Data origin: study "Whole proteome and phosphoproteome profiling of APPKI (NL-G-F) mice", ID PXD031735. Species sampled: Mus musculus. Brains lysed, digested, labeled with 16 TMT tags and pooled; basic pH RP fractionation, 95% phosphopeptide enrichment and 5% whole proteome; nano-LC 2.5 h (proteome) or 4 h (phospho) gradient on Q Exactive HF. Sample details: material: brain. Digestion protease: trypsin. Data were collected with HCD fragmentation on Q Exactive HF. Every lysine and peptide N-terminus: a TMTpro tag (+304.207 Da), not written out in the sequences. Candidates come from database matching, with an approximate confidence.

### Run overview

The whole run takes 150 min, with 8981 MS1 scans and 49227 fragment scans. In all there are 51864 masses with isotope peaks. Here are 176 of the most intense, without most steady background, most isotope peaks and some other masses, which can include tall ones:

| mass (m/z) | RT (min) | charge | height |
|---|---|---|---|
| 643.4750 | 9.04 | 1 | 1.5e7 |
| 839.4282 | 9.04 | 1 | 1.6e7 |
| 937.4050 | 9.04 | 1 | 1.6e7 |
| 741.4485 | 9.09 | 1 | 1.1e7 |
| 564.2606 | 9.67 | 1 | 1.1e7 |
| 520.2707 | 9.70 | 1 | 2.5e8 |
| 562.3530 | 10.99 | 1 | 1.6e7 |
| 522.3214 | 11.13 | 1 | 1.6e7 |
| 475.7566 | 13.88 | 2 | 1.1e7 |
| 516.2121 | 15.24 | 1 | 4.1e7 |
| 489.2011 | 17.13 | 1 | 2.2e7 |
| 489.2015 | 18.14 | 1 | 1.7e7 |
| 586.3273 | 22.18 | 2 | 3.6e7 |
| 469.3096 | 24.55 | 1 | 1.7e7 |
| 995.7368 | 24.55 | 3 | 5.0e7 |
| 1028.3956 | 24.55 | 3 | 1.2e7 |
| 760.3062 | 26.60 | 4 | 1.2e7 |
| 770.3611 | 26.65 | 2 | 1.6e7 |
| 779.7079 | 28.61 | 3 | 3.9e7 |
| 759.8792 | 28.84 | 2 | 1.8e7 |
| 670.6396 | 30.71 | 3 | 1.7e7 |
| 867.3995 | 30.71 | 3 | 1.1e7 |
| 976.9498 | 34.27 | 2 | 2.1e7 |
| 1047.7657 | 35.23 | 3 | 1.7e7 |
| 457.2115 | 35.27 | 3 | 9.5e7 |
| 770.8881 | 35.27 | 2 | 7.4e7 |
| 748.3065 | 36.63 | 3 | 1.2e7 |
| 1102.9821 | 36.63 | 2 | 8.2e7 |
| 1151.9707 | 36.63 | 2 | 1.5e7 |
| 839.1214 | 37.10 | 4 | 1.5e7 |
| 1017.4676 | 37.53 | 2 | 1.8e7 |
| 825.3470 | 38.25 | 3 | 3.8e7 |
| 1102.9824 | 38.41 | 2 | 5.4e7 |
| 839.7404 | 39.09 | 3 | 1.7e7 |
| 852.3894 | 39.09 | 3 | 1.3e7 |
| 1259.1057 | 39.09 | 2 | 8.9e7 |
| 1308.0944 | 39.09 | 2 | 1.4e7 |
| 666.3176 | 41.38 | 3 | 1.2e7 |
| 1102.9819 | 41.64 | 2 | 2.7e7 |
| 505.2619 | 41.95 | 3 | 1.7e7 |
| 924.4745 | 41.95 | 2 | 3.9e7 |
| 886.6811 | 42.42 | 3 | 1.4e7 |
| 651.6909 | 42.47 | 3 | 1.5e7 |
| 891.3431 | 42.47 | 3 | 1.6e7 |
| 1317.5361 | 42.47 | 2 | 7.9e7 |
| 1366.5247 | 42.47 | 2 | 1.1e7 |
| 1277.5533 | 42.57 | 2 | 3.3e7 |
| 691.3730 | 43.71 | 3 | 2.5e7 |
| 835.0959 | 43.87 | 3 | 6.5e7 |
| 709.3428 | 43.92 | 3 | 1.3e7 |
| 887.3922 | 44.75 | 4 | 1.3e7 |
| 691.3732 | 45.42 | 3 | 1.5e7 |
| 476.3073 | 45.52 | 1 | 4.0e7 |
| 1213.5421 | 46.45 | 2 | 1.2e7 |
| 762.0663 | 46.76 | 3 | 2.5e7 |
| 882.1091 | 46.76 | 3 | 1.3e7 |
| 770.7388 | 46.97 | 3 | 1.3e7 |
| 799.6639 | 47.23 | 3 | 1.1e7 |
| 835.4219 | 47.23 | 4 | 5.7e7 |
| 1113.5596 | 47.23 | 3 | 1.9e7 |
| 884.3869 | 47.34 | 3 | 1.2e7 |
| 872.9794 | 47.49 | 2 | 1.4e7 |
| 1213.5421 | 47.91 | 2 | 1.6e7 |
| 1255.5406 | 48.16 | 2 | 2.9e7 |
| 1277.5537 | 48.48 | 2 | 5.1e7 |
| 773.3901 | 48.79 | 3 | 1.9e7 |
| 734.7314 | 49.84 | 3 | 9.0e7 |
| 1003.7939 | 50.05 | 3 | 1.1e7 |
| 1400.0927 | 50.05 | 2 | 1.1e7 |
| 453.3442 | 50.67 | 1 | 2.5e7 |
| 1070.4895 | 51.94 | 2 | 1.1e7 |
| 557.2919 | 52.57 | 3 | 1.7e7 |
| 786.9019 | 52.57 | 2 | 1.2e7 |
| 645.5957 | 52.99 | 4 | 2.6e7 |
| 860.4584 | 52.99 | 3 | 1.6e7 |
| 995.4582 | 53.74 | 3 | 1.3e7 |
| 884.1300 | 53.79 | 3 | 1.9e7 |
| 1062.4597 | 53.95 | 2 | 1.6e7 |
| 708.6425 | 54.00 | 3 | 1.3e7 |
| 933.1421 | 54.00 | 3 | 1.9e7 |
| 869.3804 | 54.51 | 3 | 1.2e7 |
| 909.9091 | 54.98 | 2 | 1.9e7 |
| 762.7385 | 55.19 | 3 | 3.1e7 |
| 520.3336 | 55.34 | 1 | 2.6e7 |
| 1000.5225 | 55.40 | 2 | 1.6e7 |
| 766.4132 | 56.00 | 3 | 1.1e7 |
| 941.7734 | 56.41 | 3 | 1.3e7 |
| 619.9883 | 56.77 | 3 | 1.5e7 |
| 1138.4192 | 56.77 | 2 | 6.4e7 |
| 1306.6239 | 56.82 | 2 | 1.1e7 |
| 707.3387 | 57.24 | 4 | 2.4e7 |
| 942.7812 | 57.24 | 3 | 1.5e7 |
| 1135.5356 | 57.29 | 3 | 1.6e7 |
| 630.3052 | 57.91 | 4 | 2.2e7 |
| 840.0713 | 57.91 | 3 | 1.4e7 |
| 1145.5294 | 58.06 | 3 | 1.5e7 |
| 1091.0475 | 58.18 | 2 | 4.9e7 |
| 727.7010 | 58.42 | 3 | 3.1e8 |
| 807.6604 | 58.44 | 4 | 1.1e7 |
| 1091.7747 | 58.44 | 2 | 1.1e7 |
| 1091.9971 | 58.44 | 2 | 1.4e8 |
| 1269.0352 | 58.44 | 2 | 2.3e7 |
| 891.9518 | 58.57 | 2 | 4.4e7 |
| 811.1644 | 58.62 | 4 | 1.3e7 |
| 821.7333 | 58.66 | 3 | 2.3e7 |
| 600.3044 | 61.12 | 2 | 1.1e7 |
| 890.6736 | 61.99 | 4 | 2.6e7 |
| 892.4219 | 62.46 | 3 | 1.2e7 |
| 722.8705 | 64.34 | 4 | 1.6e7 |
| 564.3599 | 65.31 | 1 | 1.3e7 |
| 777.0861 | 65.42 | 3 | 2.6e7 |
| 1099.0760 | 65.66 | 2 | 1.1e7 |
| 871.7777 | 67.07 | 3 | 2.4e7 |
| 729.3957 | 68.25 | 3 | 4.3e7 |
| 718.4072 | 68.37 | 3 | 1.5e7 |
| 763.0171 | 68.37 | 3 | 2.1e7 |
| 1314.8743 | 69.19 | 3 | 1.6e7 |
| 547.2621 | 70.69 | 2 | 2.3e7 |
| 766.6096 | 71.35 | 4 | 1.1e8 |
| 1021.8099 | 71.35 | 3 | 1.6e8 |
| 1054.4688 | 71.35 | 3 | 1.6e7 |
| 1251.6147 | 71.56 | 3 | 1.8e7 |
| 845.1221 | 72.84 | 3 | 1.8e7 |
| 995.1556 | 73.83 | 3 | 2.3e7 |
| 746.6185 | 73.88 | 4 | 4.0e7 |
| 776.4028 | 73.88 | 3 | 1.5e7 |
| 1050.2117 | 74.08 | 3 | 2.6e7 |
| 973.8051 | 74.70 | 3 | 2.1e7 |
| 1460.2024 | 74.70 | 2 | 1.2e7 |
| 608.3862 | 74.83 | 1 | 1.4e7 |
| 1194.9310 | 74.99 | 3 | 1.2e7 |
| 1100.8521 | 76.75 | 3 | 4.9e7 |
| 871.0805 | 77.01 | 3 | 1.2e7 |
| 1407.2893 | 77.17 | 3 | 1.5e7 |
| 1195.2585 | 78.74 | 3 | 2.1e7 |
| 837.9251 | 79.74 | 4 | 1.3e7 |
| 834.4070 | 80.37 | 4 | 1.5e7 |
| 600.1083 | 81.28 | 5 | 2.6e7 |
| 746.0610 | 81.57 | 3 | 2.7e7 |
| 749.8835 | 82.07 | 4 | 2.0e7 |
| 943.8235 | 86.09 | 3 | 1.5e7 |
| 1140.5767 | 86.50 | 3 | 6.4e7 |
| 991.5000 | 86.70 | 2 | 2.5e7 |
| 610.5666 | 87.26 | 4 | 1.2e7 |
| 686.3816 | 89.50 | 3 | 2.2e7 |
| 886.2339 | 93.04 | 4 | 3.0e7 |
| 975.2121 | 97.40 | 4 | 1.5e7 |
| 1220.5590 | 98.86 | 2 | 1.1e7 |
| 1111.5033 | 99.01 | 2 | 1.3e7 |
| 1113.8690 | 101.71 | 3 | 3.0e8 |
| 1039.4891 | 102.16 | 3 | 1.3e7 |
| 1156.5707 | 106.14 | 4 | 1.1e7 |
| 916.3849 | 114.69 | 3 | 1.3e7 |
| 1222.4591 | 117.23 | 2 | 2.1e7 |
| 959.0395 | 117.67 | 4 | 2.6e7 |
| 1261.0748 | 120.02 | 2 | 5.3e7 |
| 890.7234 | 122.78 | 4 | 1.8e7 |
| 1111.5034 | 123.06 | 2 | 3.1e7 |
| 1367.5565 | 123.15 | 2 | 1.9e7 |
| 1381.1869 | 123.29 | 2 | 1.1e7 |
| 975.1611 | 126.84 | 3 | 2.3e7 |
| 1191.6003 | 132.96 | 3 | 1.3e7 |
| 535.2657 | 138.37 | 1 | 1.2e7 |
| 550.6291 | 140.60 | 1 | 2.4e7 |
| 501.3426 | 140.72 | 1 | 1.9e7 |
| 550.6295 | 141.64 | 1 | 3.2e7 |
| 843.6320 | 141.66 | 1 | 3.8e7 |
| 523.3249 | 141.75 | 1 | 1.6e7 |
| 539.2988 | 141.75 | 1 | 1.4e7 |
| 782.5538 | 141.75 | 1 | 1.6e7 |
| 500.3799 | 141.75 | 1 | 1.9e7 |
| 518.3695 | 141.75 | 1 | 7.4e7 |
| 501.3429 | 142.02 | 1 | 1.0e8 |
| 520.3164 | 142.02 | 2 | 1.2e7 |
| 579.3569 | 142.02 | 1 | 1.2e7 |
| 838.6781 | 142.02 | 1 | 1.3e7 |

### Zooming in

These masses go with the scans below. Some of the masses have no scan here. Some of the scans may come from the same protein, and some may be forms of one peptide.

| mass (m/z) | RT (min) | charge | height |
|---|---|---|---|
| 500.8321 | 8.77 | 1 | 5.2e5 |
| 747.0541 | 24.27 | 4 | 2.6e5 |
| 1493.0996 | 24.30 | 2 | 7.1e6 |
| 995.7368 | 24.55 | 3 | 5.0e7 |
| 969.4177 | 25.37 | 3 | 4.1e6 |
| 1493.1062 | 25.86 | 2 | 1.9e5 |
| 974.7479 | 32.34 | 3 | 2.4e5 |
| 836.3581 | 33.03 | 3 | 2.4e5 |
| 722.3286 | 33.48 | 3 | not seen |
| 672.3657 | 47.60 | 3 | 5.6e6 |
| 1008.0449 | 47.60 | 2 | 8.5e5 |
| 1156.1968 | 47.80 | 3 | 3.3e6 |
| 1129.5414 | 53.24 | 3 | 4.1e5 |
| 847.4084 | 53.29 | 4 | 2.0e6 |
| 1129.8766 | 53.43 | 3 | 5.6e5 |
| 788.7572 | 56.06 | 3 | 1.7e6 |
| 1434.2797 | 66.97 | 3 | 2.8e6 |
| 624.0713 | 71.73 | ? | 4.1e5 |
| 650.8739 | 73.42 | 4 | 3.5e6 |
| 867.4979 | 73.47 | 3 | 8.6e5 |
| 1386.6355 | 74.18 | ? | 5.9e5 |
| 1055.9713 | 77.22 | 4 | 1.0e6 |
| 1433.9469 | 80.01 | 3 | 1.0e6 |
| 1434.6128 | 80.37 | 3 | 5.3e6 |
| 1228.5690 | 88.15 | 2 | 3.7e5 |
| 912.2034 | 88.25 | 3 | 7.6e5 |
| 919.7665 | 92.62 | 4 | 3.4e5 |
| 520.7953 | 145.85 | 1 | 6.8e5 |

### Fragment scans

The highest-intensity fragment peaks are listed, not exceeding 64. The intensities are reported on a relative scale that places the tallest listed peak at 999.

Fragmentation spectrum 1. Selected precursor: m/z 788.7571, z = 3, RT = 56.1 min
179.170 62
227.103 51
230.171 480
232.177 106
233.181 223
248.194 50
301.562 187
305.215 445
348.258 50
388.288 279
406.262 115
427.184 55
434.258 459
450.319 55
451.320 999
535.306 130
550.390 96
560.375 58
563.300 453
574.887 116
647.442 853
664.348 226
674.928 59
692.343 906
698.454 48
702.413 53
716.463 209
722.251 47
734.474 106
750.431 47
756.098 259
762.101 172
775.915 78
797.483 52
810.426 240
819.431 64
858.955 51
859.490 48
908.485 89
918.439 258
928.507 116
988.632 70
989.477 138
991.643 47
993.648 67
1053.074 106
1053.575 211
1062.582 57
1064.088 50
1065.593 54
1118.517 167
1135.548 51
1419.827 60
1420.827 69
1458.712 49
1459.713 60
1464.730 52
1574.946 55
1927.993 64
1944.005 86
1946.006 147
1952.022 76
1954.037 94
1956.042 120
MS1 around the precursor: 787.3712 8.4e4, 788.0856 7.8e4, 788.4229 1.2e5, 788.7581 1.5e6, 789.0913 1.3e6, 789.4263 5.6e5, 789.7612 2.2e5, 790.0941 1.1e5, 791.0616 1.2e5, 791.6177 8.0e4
Annotation: 451.320 y1 +K | 550.390 y2 +V | 647.442 y3 +P | 434.258 b1 +E | 563.300 b2 +E | 692.343 b3 +E | 918.439 b5 +PE | 989.477 b6 +A | 1118.517 b7 +E | 775.915 b8++ +K | 716.463 y4-H3PO4 | 574.887 y5-H3PO4++ | 674.928 y7-H3PO4++ | 1574.946 y9-H3PO4 | 810.426 b9-H3PO4++ | 858.955 b10-H3PO4++ | 908.485 b11-H3PO4++ | 406.262 a1 | 535.306 a2 | 664.348 a3 | 756.098 p-H3PO4+++ | 227.103 EP internal | 427.184 EPEA internal | 859.490 PEAEK internal | 305.215 whole tag
Call: EEEPEAEKS[+79.9663]PVK
Estimated confidence: 99%
Alternative assignments: n/a
Protein: Neurofilament medium polypeptide (Nefm, P08553)

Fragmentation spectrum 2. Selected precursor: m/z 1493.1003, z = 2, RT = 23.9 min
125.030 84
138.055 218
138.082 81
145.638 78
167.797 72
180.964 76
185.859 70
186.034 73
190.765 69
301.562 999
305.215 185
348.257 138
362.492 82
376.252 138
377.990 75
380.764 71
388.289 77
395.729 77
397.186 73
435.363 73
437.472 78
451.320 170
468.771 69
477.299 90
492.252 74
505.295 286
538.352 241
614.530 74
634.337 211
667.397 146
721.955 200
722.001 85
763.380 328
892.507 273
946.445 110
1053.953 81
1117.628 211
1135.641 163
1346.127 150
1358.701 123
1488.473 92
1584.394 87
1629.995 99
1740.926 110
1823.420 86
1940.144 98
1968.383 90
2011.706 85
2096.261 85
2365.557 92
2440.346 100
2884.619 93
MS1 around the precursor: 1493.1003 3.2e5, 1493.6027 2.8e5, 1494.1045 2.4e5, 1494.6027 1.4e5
Annotation: 451.320 y1 +K | 538.352 y2 +S | 667.397 y3 +E | 892.507 y5 +PQ | 376.252 b1 +A | 505.295 b2 +E | 634.337 b3 +E | 763.380 b4 +E | 1117.628 y7-H3PO4 | 946.445 b7-H3PO4 | 348.257 a1 | 477.299 a2 | 305.215 whole tag
Call: AEEEGGS[+79.9663]EEEGS[+79.9663]DRS[+79.9663]PQESK
Estimated confidence: 90%
Alternative assignments: n/a
Protein: Neurofilament medium polypeptide (Nefm, P08553)

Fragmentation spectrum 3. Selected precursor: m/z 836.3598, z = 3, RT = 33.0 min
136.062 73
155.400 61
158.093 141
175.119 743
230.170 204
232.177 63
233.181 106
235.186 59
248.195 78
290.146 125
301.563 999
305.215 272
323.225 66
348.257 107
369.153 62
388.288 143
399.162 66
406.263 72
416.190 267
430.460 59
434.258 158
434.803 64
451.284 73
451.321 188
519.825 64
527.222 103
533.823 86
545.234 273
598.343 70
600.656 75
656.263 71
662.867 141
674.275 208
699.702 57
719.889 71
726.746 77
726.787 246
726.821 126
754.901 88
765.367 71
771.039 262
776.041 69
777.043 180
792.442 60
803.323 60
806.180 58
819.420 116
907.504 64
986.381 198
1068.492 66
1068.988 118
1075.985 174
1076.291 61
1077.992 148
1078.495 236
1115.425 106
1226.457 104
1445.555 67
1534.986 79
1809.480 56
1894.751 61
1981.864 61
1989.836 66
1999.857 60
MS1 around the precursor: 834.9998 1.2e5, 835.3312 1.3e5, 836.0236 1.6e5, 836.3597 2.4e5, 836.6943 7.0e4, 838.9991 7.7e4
Annotation: 175.119 y1 +R | 290.146 y2 +D | 434.258 b1 +E | 533.823 b4++ +KAE | 598.343 b5++ +E | 662.867 b6++ +E | 719.889 b8++ +GG | 158.093 y1-NH3 | 416.190 y4-H3PO4 | 545.234 y5-H3PO4 | 674.275 y6-H3PO4 | 803.323 y7-H3PO4 | 406.263 a1 | 305.215 whole tag
Call: EKAEEEGGS[+79.9663]EEEGS[+79.9663]DR via the M+1 peak
Estimated confidence: 99%
Alternative assignments: n/a
Protein: Neurofilament medium polypeptide (Nefm, P08553)

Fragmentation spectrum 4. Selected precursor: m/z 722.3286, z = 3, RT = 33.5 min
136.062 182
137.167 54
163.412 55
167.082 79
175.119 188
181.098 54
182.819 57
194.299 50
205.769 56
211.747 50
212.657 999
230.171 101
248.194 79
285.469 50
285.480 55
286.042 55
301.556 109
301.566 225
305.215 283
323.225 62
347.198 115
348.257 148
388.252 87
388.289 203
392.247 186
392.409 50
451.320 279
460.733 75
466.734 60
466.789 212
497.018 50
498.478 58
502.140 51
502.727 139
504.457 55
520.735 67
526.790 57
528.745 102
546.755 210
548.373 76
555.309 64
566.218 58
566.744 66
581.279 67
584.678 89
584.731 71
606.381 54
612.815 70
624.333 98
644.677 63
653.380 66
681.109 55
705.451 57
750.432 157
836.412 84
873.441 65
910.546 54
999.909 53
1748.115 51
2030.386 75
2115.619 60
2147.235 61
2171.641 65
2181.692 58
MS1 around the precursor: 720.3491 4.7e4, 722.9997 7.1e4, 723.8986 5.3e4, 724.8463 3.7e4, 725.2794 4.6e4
Annotation: none made
Call: unknown

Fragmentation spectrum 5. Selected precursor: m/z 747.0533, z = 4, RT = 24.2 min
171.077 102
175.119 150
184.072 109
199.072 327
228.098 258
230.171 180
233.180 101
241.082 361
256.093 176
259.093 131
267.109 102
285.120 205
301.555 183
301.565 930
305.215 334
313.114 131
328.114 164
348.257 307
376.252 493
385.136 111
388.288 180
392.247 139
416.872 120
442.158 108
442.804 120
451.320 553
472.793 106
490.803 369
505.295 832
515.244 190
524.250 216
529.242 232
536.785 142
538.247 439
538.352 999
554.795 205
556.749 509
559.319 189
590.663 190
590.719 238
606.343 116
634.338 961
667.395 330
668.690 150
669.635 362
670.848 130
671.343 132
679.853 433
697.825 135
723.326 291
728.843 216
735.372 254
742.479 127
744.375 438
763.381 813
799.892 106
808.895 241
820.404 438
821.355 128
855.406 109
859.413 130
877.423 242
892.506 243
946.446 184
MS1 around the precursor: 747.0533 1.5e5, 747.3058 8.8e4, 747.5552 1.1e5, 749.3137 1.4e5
Same neutral mass as scan 2, in a different charge state and at about the same time. Shared peaks include that scan's b1, b2, b3, b4, y1, y2, y3 and y5.
Annotation: 451.320 y1 +K | 538.352 y2 +S | 667.395 y3 +E | 892.506 y5 +PQ | 376.252 b1 +A | 505.295 b2 +E | 634.338 b3 +E | 763.381 b4 +E | 820.404 b5 +G | 877.423 b6 +G | 559.319 y7-H3PO4++ | 728.843 y10-H3PO4++ | 859.413 b6-H2O | 946.446 b7-H3PO4 | 348.257 a1 | 606.343 a3 | 305.215 whole tag
Call: AEEEGGS[+79.9663]EEEGS[+79.9663]DRS[+79.9663]PQESK
Estimated confidence: 95%
Alternative assignments: n/a
Protein: Neurofilament medium polypeptide (Nefm, P08553)

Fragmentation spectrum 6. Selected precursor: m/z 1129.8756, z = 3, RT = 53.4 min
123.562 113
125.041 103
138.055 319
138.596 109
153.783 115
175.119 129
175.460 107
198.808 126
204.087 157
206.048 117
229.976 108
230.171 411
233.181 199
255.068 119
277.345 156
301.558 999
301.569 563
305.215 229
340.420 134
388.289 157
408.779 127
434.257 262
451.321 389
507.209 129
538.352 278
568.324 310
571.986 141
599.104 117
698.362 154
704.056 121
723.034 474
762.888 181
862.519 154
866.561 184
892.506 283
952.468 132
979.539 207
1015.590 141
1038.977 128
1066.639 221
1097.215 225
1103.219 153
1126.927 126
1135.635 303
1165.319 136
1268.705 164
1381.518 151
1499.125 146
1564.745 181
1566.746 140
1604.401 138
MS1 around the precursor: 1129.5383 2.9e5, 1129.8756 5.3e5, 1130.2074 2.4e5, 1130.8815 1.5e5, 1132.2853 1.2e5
Annotation: 451.321 y1 +K | 538.352 y2 +S | 892.506 y5 +PQE | 979.539 y6 +S | 1135.635 y7 +R | 568.324 y7++ | 434.257 b1 +E | 866.561 b2 +K | 1066.639 b4 +AE | 305.215 whole tag
Call: EKAEEEGGS[+79.9663]EEEGSDRSPQESK via the M+1 peak
Estimated confidence: 65%
Alternative assignments: EKAEEEGGSEEEGS[+79.9663]DRSPQESK via the M+1 peak (25%)
Too few site-determining ions to place the modification firmly.
Protein: Neurofilament medium polypeptide (Nefm, P08553)

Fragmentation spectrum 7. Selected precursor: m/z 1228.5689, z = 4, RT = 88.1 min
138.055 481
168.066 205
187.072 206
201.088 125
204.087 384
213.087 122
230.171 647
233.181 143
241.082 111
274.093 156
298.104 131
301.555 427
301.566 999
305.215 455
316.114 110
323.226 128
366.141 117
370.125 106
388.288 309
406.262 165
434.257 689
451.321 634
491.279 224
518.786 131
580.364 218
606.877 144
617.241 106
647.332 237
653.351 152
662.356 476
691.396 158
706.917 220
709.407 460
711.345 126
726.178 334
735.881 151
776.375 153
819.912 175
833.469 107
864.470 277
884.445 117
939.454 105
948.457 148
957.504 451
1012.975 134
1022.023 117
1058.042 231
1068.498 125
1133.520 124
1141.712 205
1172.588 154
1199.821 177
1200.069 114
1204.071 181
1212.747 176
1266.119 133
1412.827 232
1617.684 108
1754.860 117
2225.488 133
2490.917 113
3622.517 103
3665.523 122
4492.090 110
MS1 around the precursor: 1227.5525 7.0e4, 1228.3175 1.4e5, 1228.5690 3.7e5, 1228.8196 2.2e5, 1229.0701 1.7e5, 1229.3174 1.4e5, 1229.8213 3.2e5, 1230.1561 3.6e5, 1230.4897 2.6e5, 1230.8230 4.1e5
Annotation: 451.321 y1 +K | 580.364 y2 +E | 709.407 y3 +E | 1141.712 y4 +K | 1212.747 y5 +A | 606.877 y5++ | 1412.827 y7 +AE | 706.917 y7++ | 864.470 y10++ +GEE | 957.504 y12++ +GE | 1022.023 y13++ +E | 1172.588 y16++ +TEA | 434.257 b1 +E | 491.279 b2 +G | 711.345 b7++ | 691.396 y3-H2O | 647.332 b4-H3PO4 | 776.375 b5-H3PO4 | 662.356 b7-H3PO4++ | 819.912 b10-H3PO4++ | 948.457 b12-H3PO4++ | 1012.975 b13-H3PO4++ | 406.262 a1 | 187.072 EG internal | 201.088 EA internal | 298.104 EGE-H2O internal | 316.114 EGE internal | 305.215 whole tag
Call: EGS[+79.9663]SEKDEGEQEEEEGETEAEGEGEEAEAKEEK via the M+1 peak
Estimated confidence: 65%
Alternative assignments: EGSS[+79.9663]EKDEGEQEEEEGETEAEGEGEEAEAKEEK via the M+1 peak (30%)
Too few site-determining ions to place the modification firmly.
Protein: Neurofilament medium polypeptide (Nefm, P08553)

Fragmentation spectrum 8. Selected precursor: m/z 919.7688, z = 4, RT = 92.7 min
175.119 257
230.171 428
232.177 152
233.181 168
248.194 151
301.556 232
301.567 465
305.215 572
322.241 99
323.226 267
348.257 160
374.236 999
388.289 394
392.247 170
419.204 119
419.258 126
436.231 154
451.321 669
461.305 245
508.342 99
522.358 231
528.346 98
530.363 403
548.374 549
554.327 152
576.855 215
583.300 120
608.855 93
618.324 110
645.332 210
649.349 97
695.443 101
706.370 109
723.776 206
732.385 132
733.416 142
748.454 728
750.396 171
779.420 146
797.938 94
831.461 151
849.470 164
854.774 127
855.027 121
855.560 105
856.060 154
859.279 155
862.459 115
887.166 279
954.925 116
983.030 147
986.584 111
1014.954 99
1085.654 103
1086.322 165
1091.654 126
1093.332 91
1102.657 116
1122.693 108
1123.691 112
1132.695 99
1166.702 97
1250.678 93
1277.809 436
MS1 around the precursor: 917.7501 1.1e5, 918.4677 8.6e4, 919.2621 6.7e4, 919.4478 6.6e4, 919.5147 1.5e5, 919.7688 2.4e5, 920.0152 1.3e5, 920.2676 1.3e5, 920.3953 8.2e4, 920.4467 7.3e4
Annotation: 451.321 y1 +K | 522.358 y2 +A | 748.454 y4 +PE | 1277.809 y6 +PK | 855.560 y7++ +K | 1123.691 y12-NH3++ | 1166.702 y13-H3PO4++ | 618.324 b3-H3PO4 | 706.370 b7-H3PO4++ | 305.215 whole tag | 856.060 y7++ M+1
Call: S[+79.9663]PM[+15.9949]PKS[+79.9663]PVEEVKPKPEAK via the M+1 peak
Estimated confidence: 90%
Alternative assignments: n/a
Protein: Neurofilament medium polypeptide (Nefm, P08553)

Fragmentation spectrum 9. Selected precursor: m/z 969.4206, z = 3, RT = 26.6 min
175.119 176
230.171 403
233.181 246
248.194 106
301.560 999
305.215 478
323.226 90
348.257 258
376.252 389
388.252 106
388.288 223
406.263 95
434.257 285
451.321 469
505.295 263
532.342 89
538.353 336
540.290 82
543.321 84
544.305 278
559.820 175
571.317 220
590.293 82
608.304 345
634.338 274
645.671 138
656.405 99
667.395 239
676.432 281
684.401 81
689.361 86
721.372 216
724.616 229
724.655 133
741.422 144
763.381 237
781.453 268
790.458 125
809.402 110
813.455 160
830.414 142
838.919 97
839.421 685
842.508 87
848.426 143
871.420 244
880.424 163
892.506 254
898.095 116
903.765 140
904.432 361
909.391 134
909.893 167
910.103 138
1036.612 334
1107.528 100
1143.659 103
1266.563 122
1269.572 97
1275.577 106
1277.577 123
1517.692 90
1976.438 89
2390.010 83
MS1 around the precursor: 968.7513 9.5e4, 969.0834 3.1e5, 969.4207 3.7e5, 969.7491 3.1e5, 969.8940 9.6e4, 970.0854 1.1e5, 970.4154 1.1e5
Annotation: 451.321 y1 +K | 538.353 y2 +S | 667.395 y3 +E | 892.506 y5 +PQ | 608.304 y7++ +RS[+79.9663] | 376.252 b1 +A | 505.295 b2 +E | 634.338 b3 +E | 763.381 b4 +E | 348.257 a1 | 305.215 whole tag
Call: AEEEGGS[+79.9663]EEEGSDRS[+79.9663]PQESK via the M+1 peak
Estimated confidence: 50%
Alternative assignments: AEEEGGSEEEGS[+79.9663]DRS[+79.9663]PQESK via the M+1 peak (35%)
Too few site-determining ions to place the modification firmly.
Protein: Neurofilament medium polypeptide (Nefm, P08553)

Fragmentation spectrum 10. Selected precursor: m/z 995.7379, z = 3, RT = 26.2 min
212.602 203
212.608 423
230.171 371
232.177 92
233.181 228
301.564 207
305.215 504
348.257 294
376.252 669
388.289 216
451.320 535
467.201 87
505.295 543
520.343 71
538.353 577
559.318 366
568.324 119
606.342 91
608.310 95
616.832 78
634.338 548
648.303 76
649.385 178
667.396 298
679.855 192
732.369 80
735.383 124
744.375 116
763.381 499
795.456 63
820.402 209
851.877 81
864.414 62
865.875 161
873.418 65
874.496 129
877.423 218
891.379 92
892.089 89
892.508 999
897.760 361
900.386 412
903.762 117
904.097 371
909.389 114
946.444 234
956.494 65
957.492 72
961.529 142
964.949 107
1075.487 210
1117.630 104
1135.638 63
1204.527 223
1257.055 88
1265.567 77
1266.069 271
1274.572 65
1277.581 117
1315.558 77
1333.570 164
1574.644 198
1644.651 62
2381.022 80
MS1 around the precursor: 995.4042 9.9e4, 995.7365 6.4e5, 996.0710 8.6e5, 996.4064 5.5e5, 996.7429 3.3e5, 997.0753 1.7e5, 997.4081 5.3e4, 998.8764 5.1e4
The same neutral mass as scan 2, in a different charge state, but 2 min later. Shared peaks include that scan's b1, b2, b3, b4, y1, y2, y3 and y5.
Annotation: 451.320 y1 +K | 538.353 y2 +S | 667.396 y3 +E | 795.456 y4 +Q | 892.508 y5 +P | 608.310 y7++ +RS[+79.9663] | 376.252 b1 +A | 505.295 b2 +E | 634.338 b3 +E | 763.381 b4 +E | 820.402 b5 +G | 877.423 b6 +G | 520.343 y2-H2O | 649.385 y3-H2O | 874.496 y5-H2O | 961.529 y6-H3PO4 | 1117.630 y7-H3PO4 | 559.318 y7-H3PO4++ | 616.832 y8-H3PO4++ | 946.444 b7-H3PO4 | 1075.487 b8-H3PO4 | 1204.527 b9-H3PO4 | 1333.570 b10-H3PO4 | 348.257 a1 | 606.342 a3 | 735.383 a4 | 305.215 whole tag
Call: AEEEGGS[+79.9663]EEEGS[+79.9663]DRS[+79.9663]PQESK
Estimated confidence: 98%
Alternative assignments: n/a
Protein: Neurofilament medium polypeptide (Nefm, P08553)

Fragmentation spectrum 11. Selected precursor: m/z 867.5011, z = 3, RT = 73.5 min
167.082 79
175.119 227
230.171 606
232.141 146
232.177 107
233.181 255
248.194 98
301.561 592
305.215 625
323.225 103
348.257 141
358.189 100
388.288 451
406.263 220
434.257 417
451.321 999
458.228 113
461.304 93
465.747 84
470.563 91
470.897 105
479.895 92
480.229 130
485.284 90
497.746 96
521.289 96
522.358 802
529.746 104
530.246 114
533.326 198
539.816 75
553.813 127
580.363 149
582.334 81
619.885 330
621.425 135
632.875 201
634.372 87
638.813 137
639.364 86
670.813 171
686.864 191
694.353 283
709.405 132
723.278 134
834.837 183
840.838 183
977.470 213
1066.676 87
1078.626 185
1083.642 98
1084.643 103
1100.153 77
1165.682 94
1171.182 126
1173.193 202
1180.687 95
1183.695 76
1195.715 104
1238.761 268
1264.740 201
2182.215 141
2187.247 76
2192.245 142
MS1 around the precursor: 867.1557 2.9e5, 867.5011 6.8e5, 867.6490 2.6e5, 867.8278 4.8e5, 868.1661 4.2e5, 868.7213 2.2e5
Annotation: 451.321 y1 +K | 580.363 y2 +E | 709.405 y3 +E | 1238.761 y5 +PK | 619.885 y5++ | 434.257 b1 +E | 533.326 b2 +V | 634.372 b3 +T | 1066.676 b4 +K | 1195.715 b5 +E | 1264.740 b6-H3PO4 | 632.875 b6-H3PO4++ | 406.263 a1 | 834.837 p-H3PO4+++ | 305.215 whole tag
Call: EVTKES[+79.9663]PKEEK
Estimated confidence: 90%
Alternative assignments: n/a
Protein: Neurofilament medium polypeptide (Nefm, P08553)

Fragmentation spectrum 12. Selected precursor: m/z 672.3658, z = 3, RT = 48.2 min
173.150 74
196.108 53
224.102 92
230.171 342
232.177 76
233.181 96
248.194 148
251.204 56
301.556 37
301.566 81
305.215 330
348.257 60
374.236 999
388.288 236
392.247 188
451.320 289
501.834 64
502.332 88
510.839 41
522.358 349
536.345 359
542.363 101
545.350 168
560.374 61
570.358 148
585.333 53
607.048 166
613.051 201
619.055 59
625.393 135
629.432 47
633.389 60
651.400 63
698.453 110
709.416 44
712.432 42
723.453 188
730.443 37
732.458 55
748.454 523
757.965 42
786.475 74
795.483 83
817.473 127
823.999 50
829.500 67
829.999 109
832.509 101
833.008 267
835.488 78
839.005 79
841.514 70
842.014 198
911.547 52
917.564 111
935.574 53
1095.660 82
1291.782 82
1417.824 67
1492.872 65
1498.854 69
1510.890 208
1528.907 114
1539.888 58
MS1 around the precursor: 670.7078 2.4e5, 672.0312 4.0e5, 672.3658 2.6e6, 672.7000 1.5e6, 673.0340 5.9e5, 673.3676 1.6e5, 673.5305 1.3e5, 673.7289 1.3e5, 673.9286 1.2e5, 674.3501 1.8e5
Annotation: 451.320 y1 +K | 522.358 y2 +A | 651.400 y3 +E | 748.454 y4 +P | 633.389 y3-H2O | 730.443 y4-H2O | 817.473 y5-H3PO4 | 625.393 y6-H3PO4++ | 723.453 y8-H3PO4++ | 570.358 b3-H3PO4 | 501.834 b4-H3PO4++ | 585.333 b5-H3PO4++ | 629.432 PVK internal | 305.215 whole tag
Call: S[+79.9663]PVKS[+79.9663]PEAK
Estimated confidence: 99%
Alternative assignments: n/a
Protein: Neurofilament medium polypeptide (Nefm, P08553)

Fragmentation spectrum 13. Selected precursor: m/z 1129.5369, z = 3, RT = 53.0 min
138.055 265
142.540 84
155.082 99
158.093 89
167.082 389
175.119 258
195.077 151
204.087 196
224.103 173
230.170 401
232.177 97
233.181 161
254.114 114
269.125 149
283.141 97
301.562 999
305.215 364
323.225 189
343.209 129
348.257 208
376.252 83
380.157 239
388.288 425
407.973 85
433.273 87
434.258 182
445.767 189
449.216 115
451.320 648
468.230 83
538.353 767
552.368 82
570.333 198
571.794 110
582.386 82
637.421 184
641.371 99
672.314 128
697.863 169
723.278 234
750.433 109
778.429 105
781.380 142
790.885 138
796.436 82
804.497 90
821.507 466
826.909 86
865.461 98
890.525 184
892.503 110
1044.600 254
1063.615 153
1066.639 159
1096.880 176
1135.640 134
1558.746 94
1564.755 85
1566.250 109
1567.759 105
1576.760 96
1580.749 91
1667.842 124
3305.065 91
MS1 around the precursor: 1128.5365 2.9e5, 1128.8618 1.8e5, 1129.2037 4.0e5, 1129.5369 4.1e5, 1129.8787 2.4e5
Compared with scan 10, the neutral mass is about 401.40 Da heavier. The peaks in common include that scan's y1, y2 and y5.
Annotation: 451.320 y1 +K | 538.353 y2 +S | 892.503 y5 +PQE | 1135.640 y7 +RS | 697.863 y10++ +GSD | 826.909 y12++ +EE | 434.258 b1 +E | 1066.639 b4 +KAE | 778.429 y4-NH3 | 1096.880 p-H3PO4+++ | 305.215 whole tag
Call: EKAEEEGGS[+79.9663]EEEGSDRSPQESK
Estimated confidence: 90%
Alternative assignments: n/a
Protein: Neurofilament medium polypeptide (Nefm, P08553)

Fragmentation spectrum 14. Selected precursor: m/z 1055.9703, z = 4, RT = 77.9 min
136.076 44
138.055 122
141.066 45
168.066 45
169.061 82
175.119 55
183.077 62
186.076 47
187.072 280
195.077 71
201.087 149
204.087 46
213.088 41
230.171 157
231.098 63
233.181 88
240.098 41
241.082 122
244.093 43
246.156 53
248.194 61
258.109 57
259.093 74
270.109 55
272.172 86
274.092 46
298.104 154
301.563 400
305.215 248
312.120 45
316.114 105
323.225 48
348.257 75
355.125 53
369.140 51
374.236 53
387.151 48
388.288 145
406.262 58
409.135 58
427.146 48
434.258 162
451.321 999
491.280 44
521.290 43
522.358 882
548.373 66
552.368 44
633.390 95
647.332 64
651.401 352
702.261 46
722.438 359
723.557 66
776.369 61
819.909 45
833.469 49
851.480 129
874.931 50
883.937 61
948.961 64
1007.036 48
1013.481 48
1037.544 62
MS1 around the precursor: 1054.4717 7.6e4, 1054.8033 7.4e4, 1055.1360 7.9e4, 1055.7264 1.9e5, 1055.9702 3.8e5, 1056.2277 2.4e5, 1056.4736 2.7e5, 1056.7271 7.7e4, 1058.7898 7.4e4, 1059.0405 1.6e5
Annotation: 451.321 y1 +K | 522.358 y2 +A | 651.401 y3 +E | 722.438 y4 +A | 851.480 y5 +E | 1037.544 y7 +GE | 434.258 b1 +E | 491.280 b2 +G | 633.390 y3-H2O | 833.469 y5-H2O | 647.332 b4-H3PO4 | 776.369 b5-H3PO4 | 819.909 b10-H3PO4++ | 883.937 b11-H3PO4++ | 406.262 a1 | 169.061 EG-H2O internal | 183.077 EA-H2O internal | 187.072 EG internal | 201.087 EA internal | 213.088 ET-H2O internal | 231.098 ET internal | 240.098 EQ-H2O internal | 241.082 EE-H2O internal | 244.093 GEG internal | 258.109 EQ internal | 259.093 EE internal | 298.104 EGE-H2O internal | 316.114 EGE internal | 369.140 EQE-H2O internal | 387.151 EQE internal | 305.215 whole tag
Call: EGS[+79.9663]SEKDEGEQEEEEGETEAEGEGEEAEAK via the M+1 peak
Estimated confidence: 60%
Alternative assignments: EGSS[+79.9663]EKDEGEQEEEEGETEAEGEGEEAEAK via the M+1 peak (30%)
Too few site-determining ions to place the modification firmly.
Protein: Neurofilament medium polypeptide (Nefm, P08553)

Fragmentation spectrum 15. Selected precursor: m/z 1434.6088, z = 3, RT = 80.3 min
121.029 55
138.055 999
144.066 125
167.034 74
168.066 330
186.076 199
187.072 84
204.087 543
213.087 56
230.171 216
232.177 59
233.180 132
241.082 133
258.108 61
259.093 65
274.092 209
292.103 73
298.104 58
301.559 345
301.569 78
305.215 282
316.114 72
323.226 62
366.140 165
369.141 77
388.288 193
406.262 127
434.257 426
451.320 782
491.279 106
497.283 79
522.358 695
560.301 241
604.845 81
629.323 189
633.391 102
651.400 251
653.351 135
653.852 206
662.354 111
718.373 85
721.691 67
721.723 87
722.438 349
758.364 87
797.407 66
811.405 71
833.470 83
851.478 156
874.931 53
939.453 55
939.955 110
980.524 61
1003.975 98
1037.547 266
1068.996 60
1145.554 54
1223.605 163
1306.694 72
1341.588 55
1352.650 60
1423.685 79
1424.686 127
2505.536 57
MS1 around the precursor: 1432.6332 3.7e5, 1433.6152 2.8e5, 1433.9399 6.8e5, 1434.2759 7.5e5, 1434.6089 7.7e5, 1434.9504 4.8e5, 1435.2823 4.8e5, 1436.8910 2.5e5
Annotation: 451.320 y1 +K | 522.358 y2 +A | 651.400 y3 +E | 722.438 y4 +A | 851.478 y5 +E | 980.524 y6 +E | 1037.547 y7 +G | 1223.605 y9 +GE | 1352.650 y10 +E | 1423.685 y11 +A | 434.257 b1 +E | 491.279 b2 +G | 633.391 y3-H2O | 833.470 y5-H2O | 560.301 b3-H3PO4 | 604.845 b6-H3PO4++ | 662.354 b7-H3PO4++ | 406.262 a1 | 258.108 AEG internal | 298.104 EGE-H2O internal | 316.114 EGE internal | 305.215 whole tag | 1424.686 y11 M+1
Call: EGS[+79.9663]SEKDEGEQEEEEGET[+79.9663]EAEGEGEEAEAK via the M+2 peak
Estimated confidence: 45%
Alternative assignments: EGSS[+79.9663]EKDEGEQ[+0.9840]EEEEGET[+79.9663]EAEGEGEEAEAK via the M+1 peak (25%); EGSS[+79.9663]EKDEGEQEEEEGET[+79.9663]EAEGEGEEAEAK via the M+2 peak (25%)
Protein: Neurofilament medium polypeptide (Nefm, P08553)

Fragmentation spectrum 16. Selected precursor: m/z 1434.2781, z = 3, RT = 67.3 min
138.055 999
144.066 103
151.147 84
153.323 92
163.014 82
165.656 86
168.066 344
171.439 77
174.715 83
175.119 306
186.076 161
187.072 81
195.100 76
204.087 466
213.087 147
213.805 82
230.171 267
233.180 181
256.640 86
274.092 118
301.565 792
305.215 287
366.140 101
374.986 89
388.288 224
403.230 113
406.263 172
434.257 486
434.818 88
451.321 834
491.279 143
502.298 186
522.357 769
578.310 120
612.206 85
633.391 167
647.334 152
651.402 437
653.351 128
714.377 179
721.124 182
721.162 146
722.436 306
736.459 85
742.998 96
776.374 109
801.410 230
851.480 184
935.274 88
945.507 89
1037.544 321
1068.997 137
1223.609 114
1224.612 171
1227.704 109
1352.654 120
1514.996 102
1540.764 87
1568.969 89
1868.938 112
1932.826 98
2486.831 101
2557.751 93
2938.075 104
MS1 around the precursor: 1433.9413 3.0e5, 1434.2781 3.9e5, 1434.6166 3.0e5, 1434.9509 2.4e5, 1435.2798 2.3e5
Annotation: 451.321 y1 +K | 522.357 y2 +A | 651.402 y3 +E | 722.436 y4 +A | 851.480 y5 +E | 1037.544 y7 +GE | 1223.609 y9 +GE | 1352.654 y10 +E | 434.257 b1 +E | 491.279 b2 +G | 578.310 b3 +S | 633.391 y3-H2O | 647.334 b4-H3PO4 | 776.374 b5-H3PO4 | 406.263 a1 | 305.215 whole tag | 1224.612 y9 M+1
Call: EGSS[+79.9663]EKDEGEQEEEEGET[+79.9663]EAEGEGEEAEAK via the M+1 peak
Estimated confidence: 85%
Alternative assignments: n/a
Protein: Neurofilament medium polypeptide (Nefm, P08553)

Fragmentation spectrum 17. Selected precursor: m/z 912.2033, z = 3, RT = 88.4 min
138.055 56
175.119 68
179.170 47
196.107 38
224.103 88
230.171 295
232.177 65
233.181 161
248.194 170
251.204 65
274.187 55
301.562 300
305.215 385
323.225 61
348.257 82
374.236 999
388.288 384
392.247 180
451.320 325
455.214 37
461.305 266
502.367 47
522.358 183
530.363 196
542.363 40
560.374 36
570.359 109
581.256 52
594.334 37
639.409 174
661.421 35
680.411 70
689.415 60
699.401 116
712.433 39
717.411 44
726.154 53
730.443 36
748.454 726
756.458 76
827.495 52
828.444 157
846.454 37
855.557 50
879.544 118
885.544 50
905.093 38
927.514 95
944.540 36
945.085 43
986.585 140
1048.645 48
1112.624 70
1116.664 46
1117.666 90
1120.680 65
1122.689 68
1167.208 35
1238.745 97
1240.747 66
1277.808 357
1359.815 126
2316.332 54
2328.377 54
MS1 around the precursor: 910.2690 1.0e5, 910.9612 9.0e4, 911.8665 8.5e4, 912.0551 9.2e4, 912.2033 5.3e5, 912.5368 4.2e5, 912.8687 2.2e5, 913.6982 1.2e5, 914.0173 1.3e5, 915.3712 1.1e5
Annotation: 451.320 y1 +K | 522.358 y2 +A | 748.454 y4 +PE | 1277.808 y6 +PK | 639.409 y6++ | 855.557 y7++ +K | 905.093 y8++ +V | 730.443 y4-H2O | 570.359 b3-H3PO4 | 699.401 b4-H3PO4 | 828.444 b5-H3PO4 | 927.514 b6-H3PO4 | 1359.815 b7-H3PO4 | 680.411 b7-H3PO4++ | 945.085 b9-H3PO4++ | 879.544 p-H3PO4+++ | 455.214 PVEE internal | 661.421 EVK internal | 756.458 PKPE internal | 827.495 PKPEA internal | 986.585 PVEEVK internal | 305.215 whole tag
Call: S[+79.9663]PVEEVKPKPEAK
Estimated confidence: 99%
Alternative assignments: n/a
Protein: Neurofilament medium polypeptide (Nefm, P08553)

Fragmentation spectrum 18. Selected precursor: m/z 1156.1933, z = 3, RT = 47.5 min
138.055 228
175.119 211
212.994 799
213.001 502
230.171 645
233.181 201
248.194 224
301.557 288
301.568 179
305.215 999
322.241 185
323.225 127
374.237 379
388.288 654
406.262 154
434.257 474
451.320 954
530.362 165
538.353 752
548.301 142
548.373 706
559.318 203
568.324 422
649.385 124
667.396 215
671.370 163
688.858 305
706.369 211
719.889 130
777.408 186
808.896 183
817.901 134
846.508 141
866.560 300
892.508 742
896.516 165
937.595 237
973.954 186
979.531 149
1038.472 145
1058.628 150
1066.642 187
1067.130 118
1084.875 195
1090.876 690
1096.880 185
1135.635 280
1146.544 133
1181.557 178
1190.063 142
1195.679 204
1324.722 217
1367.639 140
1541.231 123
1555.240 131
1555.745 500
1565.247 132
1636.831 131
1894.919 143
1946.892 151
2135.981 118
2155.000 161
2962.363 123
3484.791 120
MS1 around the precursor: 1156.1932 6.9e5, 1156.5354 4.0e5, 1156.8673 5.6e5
Against scan 13, the neutral mass is about 79.97 Da heavier. Shared peaks include scan 13's b1, b4, y1, y2, y5 and y7.
Annotation: 451.320 y1 +K | 538.353 y2 +S | 667.396 y3 +E | 892.508 y5 +PQ | 979.531 y6 +S | 1135.635 y7 +R | 568.324 y7++ | 434.257 b1 +E | 866.560 b2 +K | 937.595 b3 +A | 1066.642 b4 +E | 1195.679 b5 +E | 1324.722 b6 +E | 719.889 b8++ +GG | 649.385 y3-H2O | 559.318 y7-H2O++ | 688.858 y10-H3PO4++ | 817.901 y12-H3PO4++ | 1636.831 b10-H3PO4 | 1894.919 b12-H3PO4 | 406.262 a1 | 305.215 whole tag
Call: EKAEEEGGS[+79.9663]EEEGS[+79.9663]DRSPQESK
Estimated confidence: 75%
Alternative assignments: EKAEEEGGS[+79.9663]EEEGSDRS[+79.9663]PQESK (20%)
Too few site-determining ions to place the modification firmly.
Protein: Neurofilament medium polypeptide (Nefm, P08553)

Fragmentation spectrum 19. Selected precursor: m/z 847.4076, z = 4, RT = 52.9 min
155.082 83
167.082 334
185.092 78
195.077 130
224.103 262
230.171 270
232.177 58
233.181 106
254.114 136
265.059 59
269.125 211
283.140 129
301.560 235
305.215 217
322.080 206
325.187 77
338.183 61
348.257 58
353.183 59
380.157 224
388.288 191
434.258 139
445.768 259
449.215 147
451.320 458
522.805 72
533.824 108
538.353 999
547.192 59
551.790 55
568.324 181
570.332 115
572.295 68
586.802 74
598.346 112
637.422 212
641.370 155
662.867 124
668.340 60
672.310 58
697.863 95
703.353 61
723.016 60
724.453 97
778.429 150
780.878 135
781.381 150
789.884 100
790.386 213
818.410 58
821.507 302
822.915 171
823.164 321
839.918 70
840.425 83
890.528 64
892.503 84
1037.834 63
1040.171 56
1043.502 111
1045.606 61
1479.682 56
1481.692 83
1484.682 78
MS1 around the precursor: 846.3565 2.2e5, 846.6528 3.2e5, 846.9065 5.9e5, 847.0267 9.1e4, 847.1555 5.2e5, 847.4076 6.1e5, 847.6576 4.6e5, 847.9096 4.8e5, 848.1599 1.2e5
The same neutral mass as scan 13, in a different charge state and at about the same time. Recurring here: that scan's b1, y1, y2, y5 and y10++.
Annotation: 451.320 y1 +K | 538.353 y2 +S | 892.503 y5 +PQE | 568.324 y7++ +RS | 697.863 y10++ +GSD | 434.258 b1 +E | 533.824 b4++ +KAE | 598.346 b5++ +E | 662.867 b6++ +E | 778.429 y4-NH3 | 822.915 p-H3PO4++++ | 305.215 whole tag | 823.164 p-H3PO4++++ M+1
Call: EKAEEEGGS[+79.9663]EEEGSDRSPQESK
Estimated confidence: 80%
Alternative assignments: EKAEEEGGSEEEGS[+79.9663]DRSPQESK (5%)
Too few site-determining ions to place the modification firmly.
Protein: Neurofilament medium polypeptide (Nefm, P08553)

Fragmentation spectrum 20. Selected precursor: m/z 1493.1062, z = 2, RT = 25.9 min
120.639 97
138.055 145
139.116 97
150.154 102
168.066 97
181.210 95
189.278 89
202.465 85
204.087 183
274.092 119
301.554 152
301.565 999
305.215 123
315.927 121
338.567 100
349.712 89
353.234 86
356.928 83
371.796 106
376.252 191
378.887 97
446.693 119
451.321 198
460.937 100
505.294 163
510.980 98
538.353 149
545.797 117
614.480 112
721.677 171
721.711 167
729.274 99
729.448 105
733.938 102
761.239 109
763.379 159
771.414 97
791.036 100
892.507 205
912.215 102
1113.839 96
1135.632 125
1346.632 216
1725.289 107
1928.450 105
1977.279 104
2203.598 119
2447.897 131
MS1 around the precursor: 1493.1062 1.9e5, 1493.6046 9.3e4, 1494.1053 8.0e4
The same neutral mass as scan 10, in a different charge state and at about the same time. The peaks in common include that scan's b1, b2, b4, y1, y2 and y5.
Annotation: 451.321 y1 +K | 538.353 y2 +S | 892.507 y5 +PQE | 376.252 b1 +A | 505.294 b2 +E | 763.379 b4 +EE | 305.215 whole tag
Call: AEEEGGS[+79.9663]EEEGS[+79.9663]DRS[+79.9663]PQESK
Estimated confidence: 75%
Alternative assignments: n/a
Protein: Neurofilament medium polypeptide (Nefm, P08553), if the peptide is right

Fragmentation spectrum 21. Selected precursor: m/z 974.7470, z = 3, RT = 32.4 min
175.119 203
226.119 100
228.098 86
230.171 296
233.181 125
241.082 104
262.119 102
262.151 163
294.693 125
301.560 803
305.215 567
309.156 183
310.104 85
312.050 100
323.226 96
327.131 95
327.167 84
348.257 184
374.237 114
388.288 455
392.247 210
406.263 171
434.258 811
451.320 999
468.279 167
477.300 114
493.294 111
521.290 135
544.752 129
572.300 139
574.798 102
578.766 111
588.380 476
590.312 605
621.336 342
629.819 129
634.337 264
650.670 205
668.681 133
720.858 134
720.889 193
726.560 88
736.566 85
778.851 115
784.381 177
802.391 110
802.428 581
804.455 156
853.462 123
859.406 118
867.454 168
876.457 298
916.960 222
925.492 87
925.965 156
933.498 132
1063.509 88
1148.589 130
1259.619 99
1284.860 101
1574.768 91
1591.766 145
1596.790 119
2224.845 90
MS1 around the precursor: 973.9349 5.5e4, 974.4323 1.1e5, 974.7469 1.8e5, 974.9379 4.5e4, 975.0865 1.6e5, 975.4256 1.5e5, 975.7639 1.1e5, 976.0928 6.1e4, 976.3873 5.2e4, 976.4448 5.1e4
Annotation: 451.320 y1 +K | 588.380 y2 +H | 294.693 y2++ | 804.455 y4 +SE | 933.498 y5 +E | 1148.589 y7 +SQ | 574.798 y7++ | 434.258 b1 +E | 521.290 b2 +S | 1259.619 y8-NH3 | 629.819 y8-H2O++ | 590.312 b3-H3PO4 | 802.391 b5-H3PO4 | 859.406 b6-H3PO4 | 406.263 a1 | 493.294 a2 | 305.215 whole tag
Call: ESS[+79.9663]PDGS[+79.9663]YTEEQSQESEHK
Estimated confidence: 50%
Alternative assignments: ESS[+79.9663]PDGSY[+79.9663]TEEQSQESEHK (25%); ESS[+79.9663]PDGSYT[+79.9663]EEQSQESEHK (15%)
Too few site-determining ions to place the modification firmly.
Protein: Isoform 3 of Formin-binding protein 1 (Fnbp1, Q80TY0-3)

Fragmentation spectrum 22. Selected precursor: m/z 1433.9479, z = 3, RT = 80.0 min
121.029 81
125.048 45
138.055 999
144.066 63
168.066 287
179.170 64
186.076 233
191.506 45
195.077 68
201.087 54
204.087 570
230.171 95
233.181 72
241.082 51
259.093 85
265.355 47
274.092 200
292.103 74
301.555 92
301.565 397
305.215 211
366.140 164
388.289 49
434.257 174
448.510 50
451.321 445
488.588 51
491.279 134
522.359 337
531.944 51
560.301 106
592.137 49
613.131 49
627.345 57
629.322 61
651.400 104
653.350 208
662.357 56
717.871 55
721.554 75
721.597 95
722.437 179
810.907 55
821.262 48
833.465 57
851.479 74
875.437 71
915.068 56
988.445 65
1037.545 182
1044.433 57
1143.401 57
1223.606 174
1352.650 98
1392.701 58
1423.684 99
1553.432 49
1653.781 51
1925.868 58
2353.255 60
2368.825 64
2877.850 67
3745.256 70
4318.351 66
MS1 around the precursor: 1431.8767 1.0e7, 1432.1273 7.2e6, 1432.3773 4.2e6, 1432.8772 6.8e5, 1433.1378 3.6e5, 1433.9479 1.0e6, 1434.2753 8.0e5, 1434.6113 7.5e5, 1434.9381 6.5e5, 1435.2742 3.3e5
Annotation: 451.321 y1 +K | 522.359 y2 +A | 651.400 y3 +E | 722.437 y4 +A | 851.479 y5 +E | 1037.545 y7 +GE | 1223.606 y9 +GE | 1352.650 y10 +E | 1423.684 y11 +A | 1653.781 y13 +TE | 434.257 b1 +E | 491.279 b2 +G | 833.465 y5-H2O | 560.301 b3-H3PO4 | 988.445 b12-H3PO4++ | 305.215 whole tag
Call: EGS[+79.9663]S[+79.9663]EKDEGEQEEEEGETEAEGEGEEAEAK
Estimated confidence: 85%
Alternative assignments: n/a
Protein: Neurofilament medium polypeptide (Nefm, P08553)

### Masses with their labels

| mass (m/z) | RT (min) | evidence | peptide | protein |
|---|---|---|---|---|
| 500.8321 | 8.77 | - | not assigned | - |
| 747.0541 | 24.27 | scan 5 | AEEEGGS[+79.9663]EEEGS[+79.9663]DRS[+79.9663]PQESK | Nefm |
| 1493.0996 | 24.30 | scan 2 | AEEEGGS[+79.9663]EEEGS[+79.9663]DRS[+79.9663]PQESK | Nefm |
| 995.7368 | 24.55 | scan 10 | AEEEGGS[+79.9663]EEEGS[+79.9663]DRS[+79.9663]PQESK | Nefm |
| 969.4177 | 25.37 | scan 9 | AEEEGGS[+79.9663]EEEGSDRS[+79.9663]PQESK via the M+1 peak (site uncertain) | Nefm |
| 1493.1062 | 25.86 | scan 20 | AEEEGGS[+79.9663]EEEGS[+79.9663]DRS[+79.9663]PQESK (uncertain) | Nefm, if the peptide is right |
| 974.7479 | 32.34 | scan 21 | ESS[+79.9663]PDGS[+79.9663]YTEEQSQESEHK (site uncertain) | Fnbp1 |
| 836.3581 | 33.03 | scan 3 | EKAEEEGGS[+79.9663]EEEGS[+79.9663]DR via the M+1 peak | Nefm |
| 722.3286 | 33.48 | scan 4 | not assigned | - |
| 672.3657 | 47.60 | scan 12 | S[+79.9663]PVKS[+79.9663]PEAK | Nefm |
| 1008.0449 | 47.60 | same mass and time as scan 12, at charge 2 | S[+79.9663]PVKS[+79.9663]PEAK | Nefm |
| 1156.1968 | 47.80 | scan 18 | EKAEEEGGS[+79.9663]EEEGS[+79.9663]DRSPQESK (site uncertain) | Nefm |
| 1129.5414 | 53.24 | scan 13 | EKAEEEGGS[+79.9663]EEEGSDRSPQESK | Nefm |
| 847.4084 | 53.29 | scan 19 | EKAEEEGGS[+79.9663]EEEGSDRSPQESK (site uncertain) | Nefm |
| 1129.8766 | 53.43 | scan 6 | EKAEEEGGS[+79.9663]EEEGSDRSPQESK via the M+1 peak (site uncertain) | Nefm |
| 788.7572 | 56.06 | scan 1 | EEEPEAEKS[+79.9663]PVK | Nefm |
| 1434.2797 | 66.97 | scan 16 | EGSS[+79.9663]EKDEGEQEEEEGET[+79.9663]EAEGEGEEAEAK via the M+1 peak | Nefm |
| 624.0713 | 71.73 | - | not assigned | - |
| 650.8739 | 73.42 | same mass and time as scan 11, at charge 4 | EVTKES[+79.9663]PKEEK | Nefm |
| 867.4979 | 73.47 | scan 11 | EVTKES[+79.9663]PKEEK | Nefm |
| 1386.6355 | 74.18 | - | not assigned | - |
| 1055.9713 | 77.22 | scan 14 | EGS[+79.9663]SEKDEGEQEEEEGETEAEGEGEEAEAK via the M+1 peak (site uncertain) | Nefm |
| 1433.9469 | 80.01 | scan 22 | EGS[+79.9663]S[+79.9663]EKDEGEQEEEEGETEAEGEGEEAEAK | Nefm |
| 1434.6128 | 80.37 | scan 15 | EGS[+79.9663]SEKDEGEQEEEEGET[+79.9663]EAEGEGEEAEAK via the M+2 peak (modification uncertain) | Nefm |
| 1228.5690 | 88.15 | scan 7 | EGS[+79.9663]SEKDEGEQEEEEGETEAEGEGEEAEAKEEK via the M+1 peak (site uncertain) | Nefm |
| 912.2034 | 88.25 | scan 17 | S[+79.9663]PVEEVKPKPEAK | Nefm |
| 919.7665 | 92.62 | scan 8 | S[+79.9663]PM[+15.9949]PKS[+79.9663]PVEEVKPKPEAK via the M+1 peak | Nefm |
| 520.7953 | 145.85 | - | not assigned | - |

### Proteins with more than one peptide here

- Scans 1, 2, 3, 5, 6, 7, 8, 9, 10, 11, 12, 13, 14, 15, 16, 17, 18, 19 and 22: 10 peptides of Neurofilament medium polypeptide (Nefm, P08553). These scans cover residues 494-510, 548-580, 605-622, 640-650 and 707-728 of its 848 residues. Scan 20 may belong here too.